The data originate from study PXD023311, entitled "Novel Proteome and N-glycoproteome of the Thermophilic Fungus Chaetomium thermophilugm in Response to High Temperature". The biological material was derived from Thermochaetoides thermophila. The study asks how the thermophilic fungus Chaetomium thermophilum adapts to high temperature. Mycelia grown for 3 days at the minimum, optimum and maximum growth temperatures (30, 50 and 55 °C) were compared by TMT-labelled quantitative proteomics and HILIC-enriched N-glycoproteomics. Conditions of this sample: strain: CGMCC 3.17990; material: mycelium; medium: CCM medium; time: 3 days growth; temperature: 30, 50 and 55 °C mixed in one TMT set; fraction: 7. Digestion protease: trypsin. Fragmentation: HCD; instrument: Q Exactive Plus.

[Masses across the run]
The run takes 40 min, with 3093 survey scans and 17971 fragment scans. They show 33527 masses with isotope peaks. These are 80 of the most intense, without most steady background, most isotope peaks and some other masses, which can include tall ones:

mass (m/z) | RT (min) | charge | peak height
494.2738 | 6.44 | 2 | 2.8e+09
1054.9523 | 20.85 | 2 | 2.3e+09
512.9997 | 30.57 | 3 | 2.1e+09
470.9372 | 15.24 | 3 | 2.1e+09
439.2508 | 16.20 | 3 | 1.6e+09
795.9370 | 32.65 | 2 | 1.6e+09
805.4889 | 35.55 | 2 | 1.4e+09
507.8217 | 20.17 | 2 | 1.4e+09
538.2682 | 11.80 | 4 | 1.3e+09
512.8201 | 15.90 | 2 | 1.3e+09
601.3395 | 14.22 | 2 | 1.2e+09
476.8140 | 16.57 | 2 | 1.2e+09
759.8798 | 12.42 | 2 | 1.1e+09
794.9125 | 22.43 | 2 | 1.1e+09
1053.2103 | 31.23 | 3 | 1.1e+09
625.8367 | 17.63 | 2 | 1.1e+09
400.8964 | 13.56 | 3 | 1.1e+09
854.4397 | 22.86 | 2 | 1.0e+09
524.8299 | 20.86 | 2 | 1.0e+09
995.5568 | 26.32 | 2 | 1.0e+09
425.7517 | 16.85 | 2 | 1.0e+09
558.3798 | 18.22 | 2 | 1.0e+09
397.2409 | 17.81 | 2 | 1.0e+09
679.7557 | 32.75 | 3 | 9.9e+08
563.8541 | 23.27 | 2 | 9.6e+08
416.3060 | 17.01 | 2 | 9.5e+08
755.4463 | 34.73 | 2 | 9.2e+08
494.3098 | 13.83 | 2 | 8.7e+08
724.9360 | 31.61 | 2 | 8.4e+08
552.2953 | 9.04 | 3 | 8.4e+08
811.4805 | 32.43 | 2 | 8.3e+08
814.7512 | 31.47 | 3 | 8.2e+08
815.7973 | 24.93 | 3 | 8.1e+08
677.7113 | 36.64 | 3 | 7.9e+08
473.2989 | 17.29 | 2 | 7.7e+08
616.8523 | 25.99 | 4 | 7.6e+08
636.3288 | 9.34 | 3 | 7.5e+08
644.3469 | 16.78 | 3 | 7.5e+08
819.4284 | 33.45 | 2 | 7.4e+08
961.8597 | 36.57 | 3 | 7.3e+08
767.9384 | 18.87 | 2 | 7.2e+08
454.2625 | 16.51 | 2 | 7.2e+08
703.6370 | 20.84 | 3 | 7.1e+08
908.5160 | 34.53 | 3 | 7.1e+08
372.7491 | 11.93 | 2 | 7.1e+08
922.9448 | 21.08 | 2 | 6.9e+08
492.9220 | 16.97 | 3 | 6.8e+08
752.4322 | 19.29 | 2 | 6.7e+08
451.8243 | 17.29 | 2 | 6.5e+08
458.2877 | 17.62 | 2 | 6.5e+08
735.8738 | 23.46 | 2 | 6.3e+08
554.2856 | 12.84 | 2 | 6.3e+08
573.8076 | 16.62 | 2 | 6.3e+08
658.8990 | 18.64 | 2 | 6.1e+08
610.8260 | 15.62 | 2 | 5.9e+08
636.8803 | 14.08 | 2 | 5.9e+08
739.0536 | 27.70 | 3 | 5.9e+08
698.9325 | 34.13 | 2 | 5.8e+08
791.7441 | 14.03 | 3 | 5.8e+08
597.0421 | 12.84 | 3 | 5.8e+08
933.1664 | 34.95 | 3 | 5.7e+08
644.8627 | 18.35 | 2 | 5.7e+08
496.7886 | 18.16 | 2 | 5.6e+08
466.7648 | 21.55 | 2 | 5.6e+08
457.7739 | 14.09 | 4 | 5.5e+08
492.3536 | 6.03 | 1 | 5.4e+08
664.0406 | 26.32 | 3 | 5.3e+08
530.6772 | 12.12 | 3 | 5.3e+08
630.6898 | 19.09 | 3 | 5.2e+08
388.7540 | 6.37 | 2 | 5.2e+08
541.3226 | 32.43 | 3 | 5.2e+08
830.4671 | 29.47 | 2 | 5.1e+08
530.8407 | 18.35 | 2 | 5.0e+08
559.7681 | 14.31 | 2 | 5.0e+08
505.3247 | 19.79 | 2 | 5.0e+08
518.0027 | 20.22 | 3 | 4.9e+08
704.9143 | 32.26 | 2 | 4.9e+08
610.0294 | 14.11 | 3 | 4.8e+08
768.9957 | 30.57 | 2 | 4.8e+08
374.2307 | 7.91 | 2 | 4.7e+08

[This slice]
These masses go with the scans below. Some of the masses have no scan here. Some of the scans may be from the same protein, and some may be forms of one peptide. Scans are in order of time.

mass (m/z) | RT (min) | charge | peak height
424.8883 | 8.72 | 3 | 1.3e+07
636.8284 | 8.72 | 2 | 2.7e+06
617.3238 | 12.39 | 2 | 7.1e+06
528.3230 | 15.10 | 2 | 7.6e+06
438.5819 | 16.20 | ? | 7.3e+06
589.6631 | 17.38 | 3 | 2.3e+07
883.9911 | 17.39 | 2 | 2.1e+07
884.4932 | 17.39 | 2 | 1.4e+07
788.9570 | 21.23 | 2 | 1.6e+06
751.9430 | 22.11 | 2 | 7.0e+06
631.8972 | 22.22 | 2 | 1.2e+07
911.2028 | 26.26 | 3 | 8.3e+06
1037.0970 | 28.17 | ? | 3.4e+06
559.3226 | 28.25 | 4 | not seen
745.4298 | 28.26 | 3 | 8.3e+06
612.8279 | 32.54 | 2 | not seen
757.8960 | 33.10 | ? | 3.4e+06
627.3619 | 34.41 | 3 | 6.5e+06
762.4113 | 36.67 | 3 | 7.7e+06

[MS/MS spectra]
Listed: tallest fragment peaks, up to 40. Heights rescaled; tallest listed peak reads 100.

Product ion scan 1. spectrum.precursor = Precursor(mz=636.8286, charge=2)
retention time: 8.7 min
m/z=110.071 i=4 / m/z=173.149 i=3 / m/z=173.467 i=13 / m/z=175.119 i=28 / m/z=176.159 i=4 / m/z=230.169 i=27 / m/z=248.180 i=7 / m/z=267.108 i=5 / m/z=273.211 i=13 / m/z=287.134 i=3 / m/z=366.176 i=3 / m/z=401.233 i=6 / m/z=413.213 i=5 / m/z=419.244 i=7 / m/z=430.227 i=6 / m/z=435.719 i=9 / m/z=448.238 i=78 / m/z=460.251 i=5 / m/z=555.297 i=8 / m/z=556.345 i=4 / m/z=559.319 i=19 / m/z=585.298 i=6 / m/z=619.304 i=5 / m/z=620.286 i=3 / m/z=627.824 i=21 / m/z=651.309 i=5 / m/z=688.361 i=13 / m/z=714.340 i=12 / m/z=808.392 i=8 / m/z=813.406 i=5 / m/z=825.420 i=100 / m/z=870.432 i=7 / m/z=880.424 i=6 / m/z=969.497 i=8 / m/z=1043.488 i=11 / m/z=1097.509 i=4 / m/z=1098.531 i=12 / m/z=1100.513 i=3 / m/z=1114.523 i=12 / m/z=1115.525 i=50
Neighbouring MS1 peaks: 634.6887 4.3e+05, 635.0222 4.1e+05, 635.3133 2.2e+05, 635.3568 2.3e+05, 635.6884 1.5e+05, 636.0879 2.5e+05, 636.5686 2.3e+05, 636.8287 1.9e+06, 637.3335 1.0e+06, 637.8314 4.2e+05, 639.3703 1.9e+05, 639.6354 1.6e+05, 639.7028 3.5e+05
Matched peaks:
| m/z | ion |
|---|---|
| 175.119 | y1 +R |
| 460.251 | y4 +GVE |
| 559.319 | y5 +V |
| 688.361 | y6 +E |
| 825.420 | y7 +H |
| 413.213 | y7++ |
| 448.238 | b1 +(+229.16)-W(+31.99) |
| 585.298 | b2 +H |
| 714.340 | b3 +E |
| 813.406 | b4 +V |
| 870.432 | b5 +G |
| 435.719 | b5++ |
| 969.497 | b6 +V |
| 1098.531 | b7 +E |
| 287.134 | y2-NH3 |
| 808.392 | y7-NH3 |
| 627.824 | precursor-H2O++ |
| 267.108 | internal HE |
| 366.176 | internal HEV |
| 110.071 | imm H |
| 230.169 | intact tag |
Candidate: (+229.16)-W(+31.99)HEVGVER - very likely, 90%
From: Trehalose synthase-like protein (CTHT_0019540, G0S338, Chaetomium thermophilum)

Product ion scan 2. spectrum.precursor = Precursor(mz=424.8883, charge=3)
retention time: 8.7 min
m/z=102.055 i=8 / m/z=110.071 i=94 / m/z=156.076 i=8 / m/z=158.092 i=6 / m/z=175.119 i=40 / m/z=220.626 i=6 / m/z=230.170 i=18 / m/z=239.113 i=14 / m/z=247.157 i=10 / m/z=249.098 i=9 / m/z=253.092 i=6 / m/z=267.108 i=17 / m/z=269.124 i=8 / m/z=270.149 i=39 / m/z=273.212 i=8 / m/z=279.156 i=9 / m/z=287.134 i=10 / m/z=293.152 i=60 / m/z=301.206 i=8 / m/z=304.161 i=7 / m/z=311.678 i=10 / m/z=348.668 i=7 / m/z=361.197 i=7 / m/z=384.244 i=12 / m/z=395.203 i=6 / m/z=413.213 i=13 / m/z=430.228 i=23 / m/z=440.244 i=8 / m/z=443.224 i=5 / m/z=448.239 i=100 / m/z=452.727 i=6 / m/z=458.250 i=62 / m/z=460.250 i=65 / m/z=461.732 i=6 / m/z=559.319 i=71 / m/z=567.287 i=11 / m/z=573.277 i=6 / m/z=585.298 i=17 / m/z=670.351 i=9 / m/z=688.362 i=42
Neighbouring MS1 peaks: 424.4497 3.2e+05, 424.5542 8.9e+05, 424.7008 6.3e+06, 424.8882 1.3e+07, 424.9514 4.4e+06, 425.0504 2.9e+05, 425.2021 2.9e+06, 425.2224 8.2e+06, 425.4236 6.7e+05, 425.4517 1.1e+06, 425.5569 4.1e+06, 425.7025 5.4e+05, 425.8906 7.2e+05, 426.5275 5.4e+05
Same neutral mass as scan 1, at another charge and at about the same time. Shared peaks include scan 1's b1, b2, y1, y4, y5, y6 and y7++.
Matched peaks:
| m/z | ion |
|---|---|
| 175.119 | y1 +R |
| 304.161 | y2 +E |
| 460.250 | y4 +GV |
| 559.319 | y5 +V |
| 688.362 | y6 +E |
| 413.213 | y7++ +H |
| 448.239 | b1 +(+229.16)-W(+31.99) |
| 585.298 | b2 +H |
| 293.152 | b2++ |
| 158.092 | y1-NH3 |
| 287.134 | y2-NH3 |
| 443.224 | y4-NH3 |
| 670.351 | y6-H2O |
| 567.287 | b2-H2O |
| 348.668 | b3-H2O++ |
| 239.113 | internal HE-CO |
| 249.098 | internal HE-H2O |
| 267.108 | internal HE |
| 102.055 | imm E |
| 110.071 | imm H |
| 230.170 | intact tag |
Candidate: (+229.16)-W(+31.99)HEVGVER - very likely, 90%
From: Trehalose synthase-like protein (CTHT_0019540, G0S338, Chaetomium thermophilum)

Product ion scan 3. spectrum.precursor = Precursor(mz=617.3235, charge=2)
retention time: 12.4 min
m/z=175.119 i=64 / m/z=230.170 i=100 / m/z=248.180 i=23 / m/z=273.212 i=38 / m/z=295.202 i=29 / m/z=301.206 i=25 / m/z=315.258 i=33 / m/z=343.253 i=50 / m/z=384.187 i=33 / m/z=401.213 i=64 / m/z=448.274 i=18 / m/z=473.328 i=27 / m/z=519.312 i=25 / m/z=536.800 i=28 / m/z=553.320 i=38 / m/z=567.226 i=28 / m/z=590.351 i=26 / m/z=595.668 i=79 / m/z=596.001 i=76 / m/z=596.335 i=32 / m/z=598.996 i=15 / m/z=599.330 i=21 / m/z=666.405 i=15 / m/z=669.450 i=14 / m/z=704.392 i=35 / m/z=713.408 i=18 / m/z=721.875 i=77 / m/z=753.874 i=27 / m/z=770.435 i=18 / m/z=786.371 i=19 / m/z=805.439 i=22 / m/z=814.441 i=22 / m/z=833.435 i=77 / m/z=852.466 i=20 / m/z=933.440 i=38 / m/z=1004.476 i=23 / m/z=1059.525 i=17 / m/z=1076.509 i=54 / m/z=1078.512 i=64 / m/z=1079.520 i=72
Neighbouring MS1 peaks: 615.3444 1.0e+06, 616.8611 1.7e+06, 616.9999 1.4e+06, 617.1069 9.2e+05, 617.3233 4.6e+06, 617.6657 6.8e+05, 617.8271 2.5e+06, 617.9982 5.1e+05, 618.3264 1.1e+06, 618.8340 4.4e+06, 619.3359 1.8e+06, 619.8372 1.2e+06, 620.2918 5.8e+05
Matched peaks:
| m/z | ion |
|---|---|
| 175.119 | y1 +R |
| 401.213 | y3 +PE |
| 786.371 | y7 |
| 933.440 | y8 +F |
| 301.206 | b1 +(+229.16)-A |
| 448.274 | b2 +F |
| 519.312 | b3 +A |
| 590.351 | b4 +A |
| 704.392 | b5 +N |
| 833.435 | b6 +E |
| 1059.525 | b8 +PE |
| 384.187 | y3-NH3 |
| 273.212 | a1 |
| 805.439 | a6 |
| 230.170 | intact tag |
Candidate: (+229.16)-AFAANEPER - near certain, 99%
From: Putative mitochondrial 40s ribosomal protein (CTHT_0014780, G0S1T8, Chaetomium thermophilum)

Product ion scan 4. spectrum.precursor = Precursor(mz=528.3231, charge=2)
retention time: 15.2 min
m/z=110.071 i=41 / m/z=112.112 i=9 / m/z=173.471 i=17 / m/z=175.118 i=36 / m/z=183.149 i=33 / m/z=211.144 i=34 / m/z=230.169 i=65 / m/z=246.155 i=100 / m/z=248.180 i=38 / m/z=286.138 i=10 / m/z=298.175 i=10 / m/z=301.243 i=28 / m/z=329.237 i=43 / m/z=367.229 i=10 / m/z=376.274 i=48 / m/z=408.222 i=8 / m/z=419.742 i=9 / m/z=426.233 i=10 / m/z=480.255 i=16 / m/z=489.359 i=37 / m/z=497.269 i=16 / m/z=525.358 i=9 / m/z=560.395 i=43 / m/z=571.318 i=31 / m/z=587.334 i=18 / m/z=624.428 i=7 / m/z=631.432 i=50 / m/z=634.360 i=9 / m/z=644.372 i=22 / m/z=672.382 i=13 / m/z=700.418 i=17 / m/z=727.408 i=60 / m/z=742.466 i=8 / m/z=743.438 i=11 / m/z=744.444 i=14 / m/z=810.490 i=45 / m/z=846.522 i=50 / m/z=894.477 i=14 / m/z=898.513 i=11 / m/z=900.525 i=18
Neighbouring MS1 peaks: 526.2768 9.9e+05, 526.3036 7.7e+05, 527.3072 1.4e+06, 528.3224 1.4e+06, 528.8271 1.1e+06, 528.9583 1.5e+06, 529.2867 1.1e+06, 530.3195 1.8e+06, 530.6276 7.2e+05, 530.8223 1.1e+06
Matched peaks:
| m/z | ion |
|---|---|
| 175.118 | y1 +R |
| 246.155 | y2 +A |
| 727.408 | y7 |
| 329.237 | b1 +(+229.16)-V |
| 525.358 | b3 +PV |
| 624.428 | b4 +V |
| 810.490 | b6 +AD |
| 301.243 | a1 |
| 286.138 | internal VAD |
| 230.169 | intact tag |
Candidate: (+229.16)-VPVVADAR - near certain, 98%
From: Phosphoglycerate mutase-like protein (CTHT_0018690, G0S2W2, Chaetomium thermophilum)

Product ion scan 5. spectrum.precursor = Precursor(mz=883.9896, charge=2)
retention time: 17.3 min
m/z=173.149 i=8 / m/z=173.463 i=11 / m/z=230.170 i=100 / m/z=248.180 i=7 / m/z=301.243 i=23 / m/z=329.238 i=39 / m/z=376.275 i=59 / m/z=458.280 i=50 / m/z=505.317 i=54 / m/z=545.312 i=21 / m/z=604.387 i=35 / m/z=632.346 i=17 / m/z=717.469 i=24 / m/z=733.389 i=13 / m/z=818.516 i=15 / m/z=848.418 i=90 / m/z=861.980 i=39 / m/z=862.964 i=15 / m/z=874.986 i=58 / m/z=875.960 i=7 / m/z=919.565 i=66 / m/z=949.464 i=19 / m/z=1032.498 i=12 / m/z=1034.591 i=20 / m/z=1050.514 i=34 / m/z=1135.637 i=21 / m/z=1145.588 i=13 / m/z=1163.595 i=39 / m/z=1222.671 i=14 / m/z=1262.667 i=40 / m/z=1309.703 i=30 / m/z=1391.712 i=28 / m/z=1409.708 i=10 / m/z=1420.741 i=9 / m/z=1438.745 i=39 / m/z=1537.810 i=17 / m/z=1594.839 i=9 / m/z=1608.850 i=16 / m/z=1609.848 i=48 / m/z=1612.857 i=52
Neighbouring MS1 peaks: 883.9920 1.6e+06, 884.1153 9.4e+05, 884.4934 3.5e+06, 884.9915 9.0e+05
Matched peaks:
| m/z | ion |
|---|---|
| 376.275 | y1 +K(+229.16) |
| 505.317 | y2 +E |
| 604.387 | y3 +V |
| 717.469 | y4 +L |
| 818.516 | y5 +T |
| 919.565 | y6 +T |
| 1034.591 | y7 +D |
| 1135.637 | y8 +T |
| 1222.671 | y9 +S |
| 1309.703 | y10 +S |
| 1438.745 | y11 +E |
| 329.238 | b1 +(+229.16)-V |
| 458.280 | b2 +E |
| 545.312 | b3 +S |
| 632.346 | b4 +S |
| 733.389 | b5 +T |
| 848.418 | b6 +D |
| 949.464 | b7 +T |
| 1050.514 | b8 +T |
| 1163.595 | b9 +L |
| 1262.667 | b10 +V |
| 1391.712 | b11 +E |
| 1420.741 | y11-H2O |
| 1032.498 | b8-H2O |
| 1145.588 | b9-H2O |
| 301.243 | a1 |
| 874.986 | precursor-H2O++ |
| 230.170 | intact tag |
Candidate: (+229.16)-VESSTDTTLVEK(+229.16) - near certain, 99%
From: Major facilitator superfamily (MFS) profile domain-containing protein (CTHT_0011830, G0S0Z9, Chaetomium thermophilum)

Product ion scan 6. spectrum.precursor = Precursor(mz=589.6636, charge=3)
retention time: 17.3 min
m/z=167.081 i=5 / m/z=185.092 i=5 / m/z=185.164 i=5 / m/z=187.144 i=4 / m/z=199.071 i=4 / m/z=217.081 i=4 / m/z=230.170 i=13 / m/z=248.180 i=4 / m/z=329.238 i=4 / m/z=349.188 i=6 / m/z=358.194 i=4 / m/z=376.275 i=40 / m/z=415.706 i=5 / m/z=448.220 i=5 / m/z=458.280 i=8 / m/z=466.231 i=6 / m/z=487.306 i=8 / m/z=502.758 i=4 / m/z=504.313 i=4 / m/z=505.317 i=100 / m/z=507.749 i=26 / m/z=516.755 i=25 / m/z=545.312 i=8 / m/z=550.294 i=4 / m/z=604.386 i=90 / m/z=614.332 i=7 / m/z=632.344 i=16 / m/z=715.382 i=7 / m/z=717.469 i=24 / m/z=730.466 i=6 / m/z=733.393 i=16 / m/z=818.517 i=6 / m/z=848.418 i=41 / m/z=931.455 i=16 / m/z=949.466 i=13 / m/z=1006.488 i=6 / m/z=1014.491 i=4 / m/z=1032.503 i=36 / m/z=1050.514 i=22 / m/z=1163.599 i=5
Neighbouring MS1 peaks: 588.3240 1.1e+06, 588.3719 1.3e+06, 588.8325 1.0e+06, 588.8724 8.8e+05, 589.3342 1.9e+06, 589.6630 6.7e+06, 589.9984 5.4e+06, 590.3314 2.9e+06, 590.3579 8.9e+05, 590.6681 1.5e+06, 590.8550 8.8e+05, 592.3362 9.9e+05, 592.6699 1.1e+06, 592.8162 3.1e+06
The same neutral mass as scan 5, in a different charge state and at about the same time. Shared peaks include scan 5's b7, b8, b9, y1, y2, y3, y4 and y5.
Matched peaks:
| m/z | ion |
|---|---|
| 376.275 | y1 +K(+229.16) |
| 505.317 | y2 +E |
| 604.386 | y3 +V |
| 717.469 | y4 +L |
| 818.517 | y5 +T |
| 329.238 | b1 +(+229.16)-V |
| 458.280 | b2 +E |
| 545.312 | b3 +S |
| 632.344 | b4 +S |
| 733.393 | b5 +T |
| 848.418 | b6 +D |
| 949.466 | b7 +T |
| 1050.514 | b8 +T |
| 1163.599 | b9 +L |
| 487.306 | y2-H2O |
| 614.332 | b4-H2O |
| 715.382 | b5-H2O |
| 931.455 | b7-H2O |
| 1032.503 | b8-H2O |
| 199.071 | internal ES-H2O |
| 217.081 | internal ES |
| 230.170 | intact tag |
Candidate: (+229.16)-VESSTDTTLVEK(+229.16) - near certain, 99%
From: Major facilitator superfamily (MFS) profile domain-containing protein (CTHT_0011830, G0S0Z9, Chaetomium thermophilum)

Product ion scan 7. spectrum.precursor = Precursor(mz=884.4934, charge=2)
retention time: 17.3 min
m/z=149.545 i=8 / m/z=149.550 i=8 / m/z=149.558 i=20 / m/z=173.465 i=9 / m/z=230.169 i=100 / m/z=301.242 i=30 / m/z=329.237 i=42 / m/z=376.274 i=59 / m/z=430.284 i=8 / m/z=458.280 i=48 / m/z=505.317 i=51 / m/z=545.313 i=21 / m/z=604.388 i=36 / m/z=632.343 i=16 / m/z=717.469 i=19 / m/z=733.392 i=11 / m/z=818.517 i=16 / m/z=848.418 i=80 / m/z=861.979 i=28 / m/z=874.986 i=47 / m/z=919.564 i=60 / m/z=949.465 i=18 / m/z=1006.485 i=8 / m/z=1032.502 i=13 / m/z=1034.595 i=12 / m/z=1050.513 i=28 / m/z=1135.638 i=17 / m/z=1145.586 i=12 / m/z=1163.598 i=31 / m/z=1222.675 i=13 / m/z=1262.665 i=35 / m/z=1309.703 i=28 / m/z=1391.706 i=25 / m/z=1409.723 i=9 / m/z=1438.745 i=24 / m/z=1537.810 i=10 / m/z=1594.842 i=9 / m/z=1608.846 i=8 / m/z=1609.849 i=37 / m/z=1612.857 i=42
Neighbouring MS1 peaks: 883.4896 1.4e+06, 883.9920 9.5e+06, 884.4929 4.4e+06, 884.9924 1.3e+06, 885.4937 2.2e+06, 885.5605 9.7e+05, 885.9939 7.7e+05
Matched peaks:
| m/z | ion |
|---|---|
| 376.274 | y1 +K(+229.16) |
| 505.317 | y2 +E |
| 604.388 | y3 +V |
| 717.469 | y4 +L |
| 818.517 | y5 +T |
| 919.564 | y6 +T |
| 1034.595 | y7 +D |
| 1135.638 | y8 +T |
| 1222.675 | y9 +S |
| 1309.703 | y10 +S |
| 1438.745 | y11 +E |
| 329.237 | b1 +(+229.16)-V |
| 458.280 | b2 +E |
| 545.313 | b3 +S |
| 632.343 | b4 +S |
| 733.392 | b5 +T |
| 848.418 | b6 +D |
| 949.465 | b7 +T |
| 1050.513 | b8 +T |
| 1163.598 | b9 +L |
| 1262.665 | b10 +V |
| 1391.706 | b11 +E |
| 1032.502 | b8-H2O |
| 1145.586 | b9-H2O |
| 301.242 | a1 |
| 430.284 | a2 |
| 874.986 | precursor-H2O++ |
| 230.169 | intact tag |
Candidate: (+229.16)-VESSTDTTLVEK(+229.16) with an M+1 precursor - near certain, 99%
From: Major facilitator superfamily (MFS) profile domain-containing protein (CTHT_0011830, G0S0Z9, Chaetomium thermophilum)

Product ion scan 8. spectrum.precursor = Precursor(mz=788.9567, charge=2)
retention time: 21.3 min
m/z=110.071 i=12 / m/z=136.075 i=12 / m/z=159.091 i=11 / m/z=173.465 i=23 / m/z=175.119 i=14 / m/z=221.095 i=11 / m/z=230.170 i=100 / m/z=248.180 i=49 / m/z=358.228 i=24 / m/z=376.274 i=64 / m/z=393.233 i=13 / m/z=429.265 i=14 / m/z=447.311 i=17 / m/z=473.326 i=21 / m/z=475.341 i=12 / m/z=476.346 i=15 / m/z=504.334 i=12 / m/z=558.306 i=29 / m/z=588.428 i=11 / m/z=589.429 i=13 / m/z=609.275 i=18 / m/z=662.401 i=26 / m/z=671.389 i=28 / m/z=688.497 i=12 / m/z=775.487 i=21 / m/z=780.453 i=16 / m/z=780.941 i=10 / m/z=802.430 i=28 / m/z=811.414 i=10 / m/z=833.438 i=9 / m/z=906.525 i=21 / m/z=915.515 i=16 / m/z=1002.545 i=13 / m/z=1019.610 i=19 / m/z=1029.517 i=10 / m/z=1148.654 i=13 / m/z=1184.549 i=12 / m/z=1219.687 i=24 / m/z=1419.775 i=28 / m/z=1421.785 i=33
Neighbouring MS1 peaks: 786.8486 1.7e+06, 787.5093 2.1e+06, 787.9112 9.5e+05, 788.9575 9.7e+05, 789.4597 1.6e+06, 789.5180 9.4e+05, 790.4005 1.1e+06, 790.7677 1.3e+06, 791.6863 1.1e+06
Matched peaks:
| m/z | ion |
|---|---|
| 376.274 | y1 +K(+229.16) |
| 447.311 | y2 +A |
| 662.401 | y4 +SQ |
| 775.487 | y5 +L |
| 906.525 | y6 +M |
| 1019.610 | y7 +L |
| 1148.654 | y8 +E |
| 1219.687 | y9 +A |
| 358.228 | b1 +(+229.16)-Q |
| 429.265 | b2 +A |
| 558.306 | b3 +E |
| 671.389 | b4 +L |
| 802.430 | b5 +M |
| 915.515 | b6 +L |
| 1002.545 | b7 +S |
| 230.170 | intact tag |
Candidate: (+229.16)-QAELMLSQAK(+229.16) - near certain, 99%
From: Importin N-terminal domain-containing protein (CTHT_0068110, G0SGZ5, Chaetomium thermophilum)

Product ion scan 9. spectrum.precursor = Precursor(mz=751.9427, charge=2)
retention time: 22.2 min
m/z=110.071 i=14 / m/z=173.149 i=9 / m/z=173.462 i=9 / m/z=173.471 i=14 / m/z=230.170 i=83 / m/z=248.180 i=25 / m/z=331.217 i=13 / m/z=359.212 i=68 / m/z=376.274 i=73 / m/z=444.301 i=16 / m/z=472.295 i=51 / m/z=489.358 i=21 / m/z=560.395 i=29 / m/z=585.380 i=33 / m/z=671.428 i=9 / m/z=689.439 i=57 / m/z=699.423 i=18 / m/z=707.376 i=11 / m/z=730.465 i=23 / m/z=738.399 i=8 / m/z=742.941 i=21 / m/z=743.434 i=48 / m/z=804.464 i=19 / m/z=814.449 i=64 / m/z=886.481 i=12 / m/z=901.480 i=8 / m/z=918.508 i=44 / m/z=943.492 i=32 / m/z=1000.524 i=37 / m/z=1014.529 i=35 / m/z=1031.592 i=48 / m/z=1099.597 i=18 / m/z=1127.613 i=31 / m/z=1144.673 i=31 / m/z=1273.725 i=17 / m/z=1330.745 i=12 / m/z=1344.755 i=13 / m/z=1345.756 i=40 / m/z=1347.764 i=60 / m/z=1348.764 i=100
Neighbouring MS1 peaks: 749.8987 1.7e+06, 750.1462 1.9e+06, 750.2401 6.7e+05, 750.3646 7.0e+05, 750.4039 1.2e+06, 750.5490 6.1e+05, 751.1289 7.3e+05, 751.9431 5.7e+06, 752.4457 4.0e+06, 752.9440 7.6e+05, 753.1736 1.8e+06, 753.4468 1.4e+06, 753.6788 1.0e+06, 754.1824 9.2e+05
Matched peaks:
| m/z | ion |
|---|---|
| 376.274 | y1 +K(+229.16) |
| 489.358 | y2 +L |
| 560.395 | y3 +A |
| 689.439 | y4 +E |
| 804.464 | y5 +D |
| 918.508 | y6 +N |
| 1031.592 | y7 +L |
| 1144.673 | y8 +I |
| 359.212 | b1 +(+229.16)-E |
| 472.295 | b2 +I |
| 585.380 | b3 +L |
| 699.423 | b4 +N |
| 814.449 | b5 +D |
| 943.492 | b6 +E |
| 1014.529 | b7 +A |
| 1127.613 | b8 +L |
| 671.428 | y4-H2O |
| 901.480 | y6-NH3 |
| 331.217 | a1 |
| 444.301 | a2 |
| 742.941 | precursor-H2O++ |
| 743.434 | precursor-NH3++ |
| 230.170 | intact tag |
Candidate: (+229.16)-EILNDEALK(+229.16) - near certain, 99%
From: 2-(3-amino-3-carboxypropyl)histidine synthase subunit 1 (CTHT_0005330, G0RY42, Chaetomium thermophilum)

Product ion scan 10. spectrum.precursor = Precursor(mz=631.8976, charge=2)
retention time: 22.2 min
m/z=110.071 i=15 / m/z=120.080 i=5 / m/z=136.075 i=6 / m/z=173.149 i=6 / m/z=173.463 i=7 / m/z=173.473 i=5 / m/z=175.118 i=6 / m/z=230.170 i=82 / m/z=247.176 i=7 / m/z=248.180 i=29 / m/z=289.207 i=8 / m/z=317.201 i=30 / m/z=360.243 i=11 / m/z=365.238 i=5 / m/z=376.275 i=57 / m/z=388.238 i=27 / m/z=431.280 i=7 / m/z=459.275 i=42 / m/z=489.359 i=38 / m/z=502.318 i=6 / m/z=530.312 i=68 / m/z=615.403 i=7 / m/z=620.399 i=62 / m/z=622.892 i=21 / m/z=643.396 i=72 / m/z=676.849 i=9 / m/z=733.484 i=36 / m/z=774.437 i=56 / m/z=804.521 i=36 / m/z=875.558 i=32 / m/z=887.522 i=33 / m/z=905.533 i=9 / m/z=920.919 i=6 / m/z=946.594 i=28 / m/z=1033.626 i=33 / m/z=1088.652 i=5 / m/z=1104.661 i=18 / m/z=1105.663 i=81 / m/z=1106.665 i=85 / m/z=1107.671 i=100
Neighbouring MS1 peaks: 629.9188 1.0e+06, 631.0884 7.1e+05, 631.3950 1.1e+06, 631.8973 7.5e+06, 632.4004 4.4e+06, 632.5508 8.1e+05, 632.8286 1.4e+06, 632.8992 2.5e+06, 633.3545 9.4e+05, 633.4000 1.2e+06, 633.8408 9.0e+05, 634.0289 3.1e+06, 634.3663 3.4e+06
Matched peaks:
| m/z | ion |
|---|---|
| 376.275 | y1 +K(+229.16) |
| 489.359 | y2 +L |
| 620.399 | y3 +M |
| 733.484 | y4 +I |
| 804.521 | y5 +A |
| 875.558 | y6 +A |
| 946.594 | y7 +A |
| 317.201 | b1 +(+229.16)-S |
| 388.238 | b2 +A |
| 459.275 | b3 +A |
| 530.312 | b4 +A |
| 643.396 | b5 +I |
| 774.437 | b6 +M |
| 887.522 | b7 +L |
| 289.207 | a1 |
| 360.243 | a2 |
| 431.280 | a3 |
| 502.318 | a4 |
| 615.403 | a5 |
| 622.892 | precursor-H2O++ |
| 230.170 | intact tag |
Candidate: (+229.16)-SAAAIMLK(+229.16) - near certain, 99%
From: Importin N-terminal domain-containing protein (CTHT_0068110, G0SGZ5, Chaetomium thermophilum)

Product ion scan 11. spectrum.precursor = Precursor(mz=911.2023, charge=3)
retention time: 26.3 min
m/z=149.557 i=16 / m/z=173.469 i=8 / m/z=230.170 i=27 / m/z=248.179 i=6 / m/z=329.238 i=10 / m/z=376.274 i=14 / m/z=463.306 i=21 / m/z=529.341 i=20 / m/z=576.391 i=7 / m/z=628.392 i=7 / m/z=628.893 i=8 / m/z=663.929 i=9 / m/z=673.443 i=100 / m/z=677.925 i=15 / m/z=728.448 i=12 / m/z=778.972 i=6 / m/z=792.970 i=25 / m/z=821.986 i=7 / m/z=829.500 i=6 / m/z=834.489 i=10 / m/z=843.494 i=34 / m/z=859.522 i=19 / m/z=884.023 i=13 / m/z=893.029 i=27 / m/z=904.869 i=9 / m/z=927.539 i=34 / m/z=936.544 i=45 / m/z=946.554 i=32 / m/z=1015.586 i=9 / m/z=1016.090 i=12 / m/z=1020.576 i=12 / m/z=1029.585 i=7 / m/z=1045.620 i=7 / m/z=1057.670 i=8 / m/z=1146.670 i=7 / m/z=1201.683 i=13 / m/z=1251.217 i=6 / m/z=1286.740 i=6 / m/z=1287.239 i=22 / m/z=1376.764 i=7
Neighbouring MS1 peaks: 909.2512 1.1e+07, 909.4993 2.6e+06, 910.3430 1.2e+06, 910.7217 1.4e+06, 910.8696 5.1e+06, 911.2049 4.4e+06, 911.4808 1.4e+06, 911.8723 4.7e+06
Matched peaks:
| m/z | ion |
|---|---|
| 376.274 | y1 +K(+229.16) |
| 463.306 | y2 +S |
| 576.391 | y3 +L |
| 673.443 | y4 +P |
| 859.522 | y5 +W |
| 946.554 | y6 +S |
| 1045.620 | y7 +V |
| 1146.670 | y8 +T |
| 1376.764 | y10 +TE |
| 1016.090 | y14++ |
| 1201.683 | y19++ |
| 329.238 | b1 +(+229.16)-V |
| 1057.670 | b7 |
| 529.341 | b7++ |
| 628.392 | b9++ +PT |
| 677.925 | b10++ +V |
| 728.448 | b11++ +T |
| 792.970 | b12++ +E |
| 843.494 | b13++ +T |
| 893.029 | b14++ +V |
| 936.544 | b15++ +S |
| 1029.585 | b16++ +W |
| 834.489 | b13-H2O++ |
| 884.023 | b14-H2O++ |
| 927.539 | b15-H2O++ |
| 1020.576 | b16-H2O++ |
| 904.869 | precursor-H2O+++ |
| 230.170 | intact tag |
| 628.893 | b9++ isotope |
Candidate: (+229.16)-VGTGGVK(+229.16)PTVTETVSWPLSK(+229.16) with an M+1 precursor - near certain, 99%
From: Cytochrome oxidase c assembly-domain-containing protein (CTHT_0044980, G0S990, Chaetomium thermophilum)

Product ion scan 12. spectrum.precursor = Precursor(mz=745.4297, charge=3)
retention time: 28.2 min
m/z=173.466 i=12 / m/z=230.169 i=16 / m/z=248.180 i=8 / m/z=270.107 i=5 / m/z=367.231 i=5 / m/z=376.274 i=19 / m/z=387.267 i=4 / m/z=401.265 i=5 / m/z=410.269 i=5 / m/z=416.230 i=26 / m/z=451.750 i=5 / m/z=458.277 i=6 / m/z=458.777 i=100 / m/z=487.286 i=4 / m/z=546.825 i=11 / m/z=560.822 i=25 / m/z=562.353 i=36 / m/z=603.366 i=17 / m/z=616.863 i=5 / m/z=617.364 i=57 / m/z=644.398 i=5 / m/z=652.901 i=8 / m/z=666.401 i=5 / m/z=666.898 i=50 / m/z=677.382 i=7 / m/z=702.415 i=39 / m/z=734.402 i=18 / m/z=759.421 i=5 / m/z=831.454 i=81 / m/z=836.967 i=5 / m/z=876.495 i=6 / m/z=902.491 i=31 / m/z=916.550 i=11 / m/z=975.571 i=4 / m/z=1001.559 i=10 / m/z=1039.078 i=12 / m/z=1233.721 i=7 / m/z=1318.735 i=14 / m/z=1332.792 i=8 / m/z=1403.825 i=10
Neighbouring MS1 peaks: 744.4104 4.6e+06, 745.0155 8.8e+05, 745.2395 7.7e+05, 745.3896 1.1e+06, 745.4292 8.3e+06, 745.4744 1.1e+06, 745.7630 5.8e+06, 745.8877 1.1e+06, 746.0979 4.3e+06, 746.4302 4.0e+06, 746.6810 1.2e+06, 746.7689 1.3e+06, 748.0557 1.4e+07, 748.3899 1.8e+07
Matched peaks:
| m/z | ion |
|---|---|
| 376.274 | y1 +K(+229.16) |
| 562.353 | y2 +W |
| 677.382 | y3 +D |
| 734.402 | y4 +G |
| 831.454 | y5 +P |
| 416.230 | y5++ |
| 902.491 | y6 +A |
| 451.750 | y6++ |
| 1001.559 | y7 +V |
| 1318.735 | y10 +GFL |
| 401.265 | b3++ +(+229.16)-DK(+229.16)V |
| 916.550 | b4 +N(+0.98) |
| 458.777 | b4++ |
| 487.286 | b5++ +G |
| 560.822 | b6++ +F |
| 1233.721 | b7 +L |
| 617.364 | b7++ |
| 1332.792 | b8 +V |
| 666.898 | b8++ |
| 1403.825 | b9 +A |
| 702.415 | b9++ |
| 836.967 | b12++ +PGD |
| 270.107 | internal PGD |
| 230.169 | intact tag |
Candidate: (+229.16)-DK(+229.16)VN(+0.98)GFLVAPGDWK(+229.16) - near certain, 99%
From: Trehalose synthase-like protein (CTHT_0019540, G0S338, Chaetomium thermophilum)

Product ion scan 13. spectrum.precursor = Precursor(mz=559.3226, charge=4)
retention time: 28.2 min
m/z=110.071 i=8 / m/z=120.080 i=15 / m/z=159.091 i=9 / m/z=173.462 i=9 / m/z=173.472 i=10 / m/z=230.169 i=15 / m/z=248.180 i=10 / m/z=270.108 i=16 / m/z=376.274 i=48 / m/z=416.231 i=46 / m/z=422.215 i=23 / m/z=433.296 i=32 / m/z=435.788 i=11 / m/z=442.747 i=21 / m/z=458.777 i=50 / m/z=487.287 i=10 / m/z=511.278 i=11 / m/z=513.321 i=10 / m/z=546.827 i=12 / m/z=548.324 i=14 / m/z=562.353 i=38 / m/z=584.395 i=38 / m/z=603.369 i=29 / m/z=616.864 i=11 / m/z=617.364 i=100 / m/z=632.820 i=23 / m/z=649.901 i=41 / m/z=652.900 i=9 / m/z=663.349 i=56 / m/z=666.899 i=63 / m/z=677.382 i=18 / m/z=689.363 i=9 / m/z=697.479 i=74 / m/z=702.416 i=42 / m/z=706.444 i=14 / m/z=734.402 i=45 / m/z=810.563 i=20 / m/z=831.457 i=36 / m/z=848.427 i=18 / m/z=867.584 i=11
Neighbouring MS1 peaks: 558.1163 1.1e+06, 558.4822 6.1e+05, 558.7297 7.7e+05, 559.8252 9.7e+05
The same neutral mass as scan 12, at another charge and at about the same time. Shared peaks include that scan's b8++, b9++, y1, y2, y3, y4, y5 and y5++.
Matched peaks:
| m/z | ion |
|---|---|
| 376.274 | y1 +K(+229.16) |
| 562.353 | y2 +W |
| 677.382 | y3 +D |
| 734.402 | y4 +G |
| 831.457 | y5 +P |
| 416.231 | y5++ |
| 458.777 | b4++ |
| 487.287 | b5++ +G |
| 617.364 | b7++ +FL |
| 666.899 | b8++ +V |
| 702.416 | b9++ +A |
| 442.747 | y6-H2O++ |
| 270.108 | internal PGD |
| 120.080 | imm F |
| 159.091 | imm W |
| 230.169 | intact tag |
Candidate: (+229.16)-DK(+229.16)VN(+0.98)GFLVAPGDWK(+229.16) - very likely, 95%
From: Trehalose synthase-like protein (CTHT_0019540, G0S338, Chaetomium thermophilum)

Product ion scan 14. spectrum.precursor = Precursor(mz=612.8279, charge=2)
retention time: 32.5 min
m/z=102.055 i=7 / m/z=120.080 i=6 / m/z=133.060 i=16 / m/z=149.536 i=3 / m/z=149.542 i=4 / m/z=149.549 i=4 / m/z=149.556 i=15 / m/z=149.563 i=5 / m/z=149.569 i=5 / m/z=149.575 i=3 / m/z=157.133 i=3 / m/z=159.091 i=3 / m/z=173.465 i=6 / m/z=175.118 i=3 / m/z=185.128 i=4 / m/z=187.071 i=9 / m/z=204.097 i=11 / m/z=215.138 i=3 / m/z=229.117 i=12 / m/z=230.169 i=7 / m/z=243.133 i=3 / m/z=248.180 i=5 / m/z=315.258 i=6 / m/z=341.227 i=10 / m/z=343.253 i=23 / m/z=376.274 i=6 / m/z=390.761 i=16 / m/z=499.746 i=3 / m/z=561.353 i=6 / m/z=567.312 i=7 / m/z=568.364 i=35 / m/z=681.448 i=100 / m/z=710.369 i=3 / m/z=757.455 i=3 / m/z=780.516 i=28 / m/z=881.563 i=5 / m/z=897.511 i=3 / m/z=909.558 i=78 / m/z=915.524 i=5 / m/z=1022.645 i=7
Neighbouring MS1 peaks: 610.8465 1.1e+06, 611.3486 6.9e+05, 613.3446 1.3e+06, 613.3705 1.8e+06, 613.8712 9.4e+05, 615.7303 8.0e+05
Matched peaks: -
Candidate: unassigned

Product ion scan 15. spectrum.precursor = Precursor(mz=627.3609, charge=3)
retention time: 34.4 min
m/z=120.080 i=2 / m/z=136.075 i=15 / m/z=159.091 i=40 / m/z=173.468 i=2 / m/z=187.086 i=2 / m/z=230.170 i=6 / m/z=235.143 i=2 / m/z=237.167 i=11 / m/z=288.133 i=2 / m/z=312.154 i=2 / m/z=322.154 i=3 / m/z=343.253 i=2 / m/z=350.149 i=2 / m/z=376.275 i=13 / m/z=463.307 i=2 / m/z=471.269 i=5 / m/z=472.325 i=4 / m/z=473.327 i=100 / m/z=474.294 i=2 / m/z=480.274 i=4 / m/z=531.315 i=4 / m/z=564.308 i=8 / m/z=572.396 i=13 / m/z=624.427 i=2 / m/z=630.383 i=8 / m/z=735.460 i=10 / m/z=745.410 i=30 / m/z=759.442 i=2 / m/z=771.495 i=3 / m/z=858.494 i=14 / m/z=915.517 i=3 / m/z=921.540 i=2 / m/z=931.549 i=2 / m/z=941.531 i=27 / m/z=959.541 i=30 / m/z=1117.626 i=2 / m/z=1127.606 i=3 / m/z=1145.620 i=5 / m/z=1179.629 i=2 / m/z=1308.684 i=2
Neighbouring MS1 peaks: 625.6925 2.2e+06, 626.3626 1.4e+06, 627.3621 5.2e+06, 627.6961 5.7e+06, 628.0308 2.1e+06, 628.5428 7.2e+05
Matched peaks:
| m/z | ion |
|---|---|
| 376.275 | y1 +K(+229.16) |
| 473.327 | y2 +P |
| 237.167 | y2++ |
| 572.396 | y3 +V |
| 735.460 | y4 +Y |
| 921.540 | y5 +W |
| 343.253 | b1 +(+229.16)-L |
| 474.294 | b2 +M |
| 531.315 | b3 +G |
| 630.383 | b4 +V |
| 745.410 | b5 +D |
| 858.494 | b6 +L |
| 959.541 | b7 +T |
| 1145.620 | b8 +W |
| 1308.684 | b9 +Y |
| 941.531 | b7-H2O |
| 1127.606 | b8-H2O |
| 931.549 | a7 |
| 1117.626 | a8 |
| 288.133 | internal TW |
| 322.154 | internal WY-CO |
| 350.149 | internal WY |
| 136.075 | imm Y |
| 159.091 | imm W |
| 230.170 | intact tag |
Candidate: (+229.16)-LMGVDLTWYVPK(+229.16) - near certain, 99%
From: Trehalose synthase-like protein (CTHT_0019540, G0S338, Chaetomium thermophilum)

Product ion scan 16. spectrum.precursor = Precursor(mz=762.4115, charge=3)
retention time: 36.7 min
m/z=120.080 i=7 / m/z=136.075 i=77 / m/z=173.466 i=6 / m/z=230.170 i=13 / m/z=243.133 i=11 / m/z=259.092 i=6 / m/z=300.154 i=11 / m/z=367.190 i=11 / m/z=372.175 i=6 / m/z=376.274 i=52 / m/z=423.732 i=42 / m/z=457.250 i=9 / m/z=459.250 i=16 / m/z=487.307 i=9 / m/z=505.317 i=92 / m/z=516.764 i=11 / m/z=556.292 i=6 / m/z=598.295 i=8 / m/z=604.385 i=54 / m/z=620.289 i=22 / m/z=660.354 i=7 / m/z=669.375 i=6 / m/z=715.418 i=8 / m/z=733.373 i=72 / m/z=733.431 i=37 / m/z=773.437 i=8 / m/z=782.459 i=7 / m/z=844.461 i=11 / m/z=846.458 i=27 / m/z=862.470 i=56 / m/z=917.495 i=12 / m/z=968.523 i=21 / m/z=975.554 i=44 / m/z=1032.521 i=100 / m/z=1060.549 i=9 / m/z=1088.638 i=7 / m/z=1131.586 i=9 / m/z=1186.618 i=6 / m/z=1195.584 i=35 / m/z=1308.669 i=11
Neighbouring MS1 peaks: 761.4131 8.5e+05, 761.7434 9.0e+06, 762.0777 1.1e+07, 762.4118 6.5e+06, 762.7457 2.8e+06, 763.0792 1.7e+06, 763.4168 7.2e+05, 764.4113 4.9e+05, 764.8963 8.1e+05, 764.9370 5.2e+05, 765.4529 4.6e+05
Matched peaks:
| m/z | ion |
|---|---|
| 376.274 | y1 +K(+229.16) |
| 505.317 | y2 +E |
| 604.385 | y3 +V |
| 733.431 | y4 +E |
| 862.470 | y5 +E |
| 975.554 | y6 +I |
| 1088.638 | y7 +I |
| 620.289 | b4 |
| 733.373 | b5 +L |
| 846.458 | b6 +I |
| 917.495 | b7 +A |
| 1032.521 | b8 +D |
| 1195.584 | b9 +Y |
| 1308.669 | b10 +I |
| 487.307 | y2-H2O |
| 715.418 | y4-H2O |
| 844.461 | y5-H2O |
| 556.292 | b4-CH4SO |
| 669.375 | b5-CH4SO |
| 782.459 | b6-CH4SO |
| 968.523 | b8-CH4SO |
| 1131.586 | b9-CH4SO |
| 243.133 | internal IE |
| 259.092 | internal EE |
| 300.154 | internal ADL |
| 372.175 | internal IEE |
| 136.075 | imm Y |
| 230.170 | intact tag |
Candidate: (+229.16)-M(+15.99)GADLIADYIIEEVEK(+229.16) with an M+2 precursor - near certain, 99%
From: Trehalose synthase-like protein (CTHT_0019540, G0S338, Chaetomium thermophilum)

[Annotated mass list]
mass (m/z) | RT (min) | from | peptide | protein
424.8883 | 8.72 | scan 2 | (+229.16)-W(+31.99)HEVGVER | Trehalose synthase-like protein (G0S338)
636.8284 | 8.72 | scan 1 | (+229.16)-W(+31.99)HEVGVER | Trehalose synthase-like protein (G0S338)
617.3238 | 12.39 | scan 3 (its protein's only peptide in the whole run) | (+229.16)-AFAANEPER | Putative mitochondrial 40s ribosomal protein (G0S1T8) (rests on one peptide)
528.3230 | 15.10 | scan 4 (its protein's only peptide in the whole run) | (+229.16)-VPVVADAR | Phosphoglycerate mutase-like protein (G0S2W2) (rests on one peptide)
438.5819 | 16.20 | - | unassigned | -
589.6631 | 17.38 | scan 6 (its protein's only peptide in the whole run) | (+229.16)-VESSTDTTLVEK(+229.16) | Major facilitator superfamily (MFS) profile domain-containing protein (G0S0Z9) (rests on one peptide)
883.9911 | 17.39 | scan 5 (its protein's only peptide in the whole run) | (+229.16)-VESSTDTTLVEK(+229.16) | Major facilitator superfamily (MFS) profile domain-containing protein (G0S0Z9) (rests on one peptide)
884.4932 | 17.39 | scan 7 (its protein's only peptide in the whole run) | (+229.16)-VESSTDTTLVEK(+229.16) with an M+1 precursor | Major facilitator superfamily (MFS) profile domain-containing protein (G0S0Z9) (rests on one peptide)
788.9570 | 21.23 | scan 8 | (+229.16)-QAELMLSQAK(+229.16) | Importin N-terminal domain-containing protein (G0SGZ5)
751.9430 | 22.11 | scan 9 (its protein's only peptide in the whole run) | (+229.16)-EILNDEALK(+229.16) | 2-(3-amino-3-carboxypropyl)histidine synthase subunit 1 (G0RY42) (rests on one peptide)
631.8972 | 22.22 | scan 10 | (+229.16)-SAAAIMLK(+229.16) | Importin N-terminal domain-containing protein (G0SGZ5)
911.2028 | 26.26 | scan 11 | (+229.16)-VGTGGVK(+229.16)PTVTETVSWPLSK(+229.16) with an M+1 precursor | Cytochrome oxidase c assembly-domain-containing protein (G0S990)
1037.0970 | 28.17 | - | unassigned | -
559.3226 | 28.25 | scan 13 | (+229.16)-DK(+229.16)VN(+0.98)GFLVAPGDWK(+229.16) | Trehalose synthase-like protein (G0S338)
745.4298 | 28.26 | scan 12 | (+229.16)-DK(+229.16)VN(+0.98)GFLVAPGDWK(+229.16) | Trehalose synthase-like protein (G0S338)
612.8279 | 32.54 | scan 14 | unassigned | -
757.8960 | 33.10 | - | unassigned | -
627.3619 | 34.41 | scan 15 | (+229.16)-LMGVDLTWYVPK(+229.16) | Trehalose synthase-like protein (G0S338)
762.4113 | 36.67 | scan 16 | (+229.16)-M(+15.99)GADLIADYIIEEVEK(+229.16) with an M+2 precursor | Trehalose synthase-like protein (G0S338)

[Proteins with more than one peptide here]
- Scans 1, 2, 12, 13, 15 and 16: 4 peptides of Trehalose synthase-like protein (CTHT_0019540, G0S338, Chaetomium thermophilum). These scans cover residues 398-413, 568-579, 901-914 and 961-968 of its 1039 residues.
- Scans 8 and 10: 2 peptides of Importin N-terminal domain-containing protein (CTHT_0068110, G0SGZ5, Chaetomium thermophilum). These scans cover residues 31-40 and 74-81 of its 938 residues.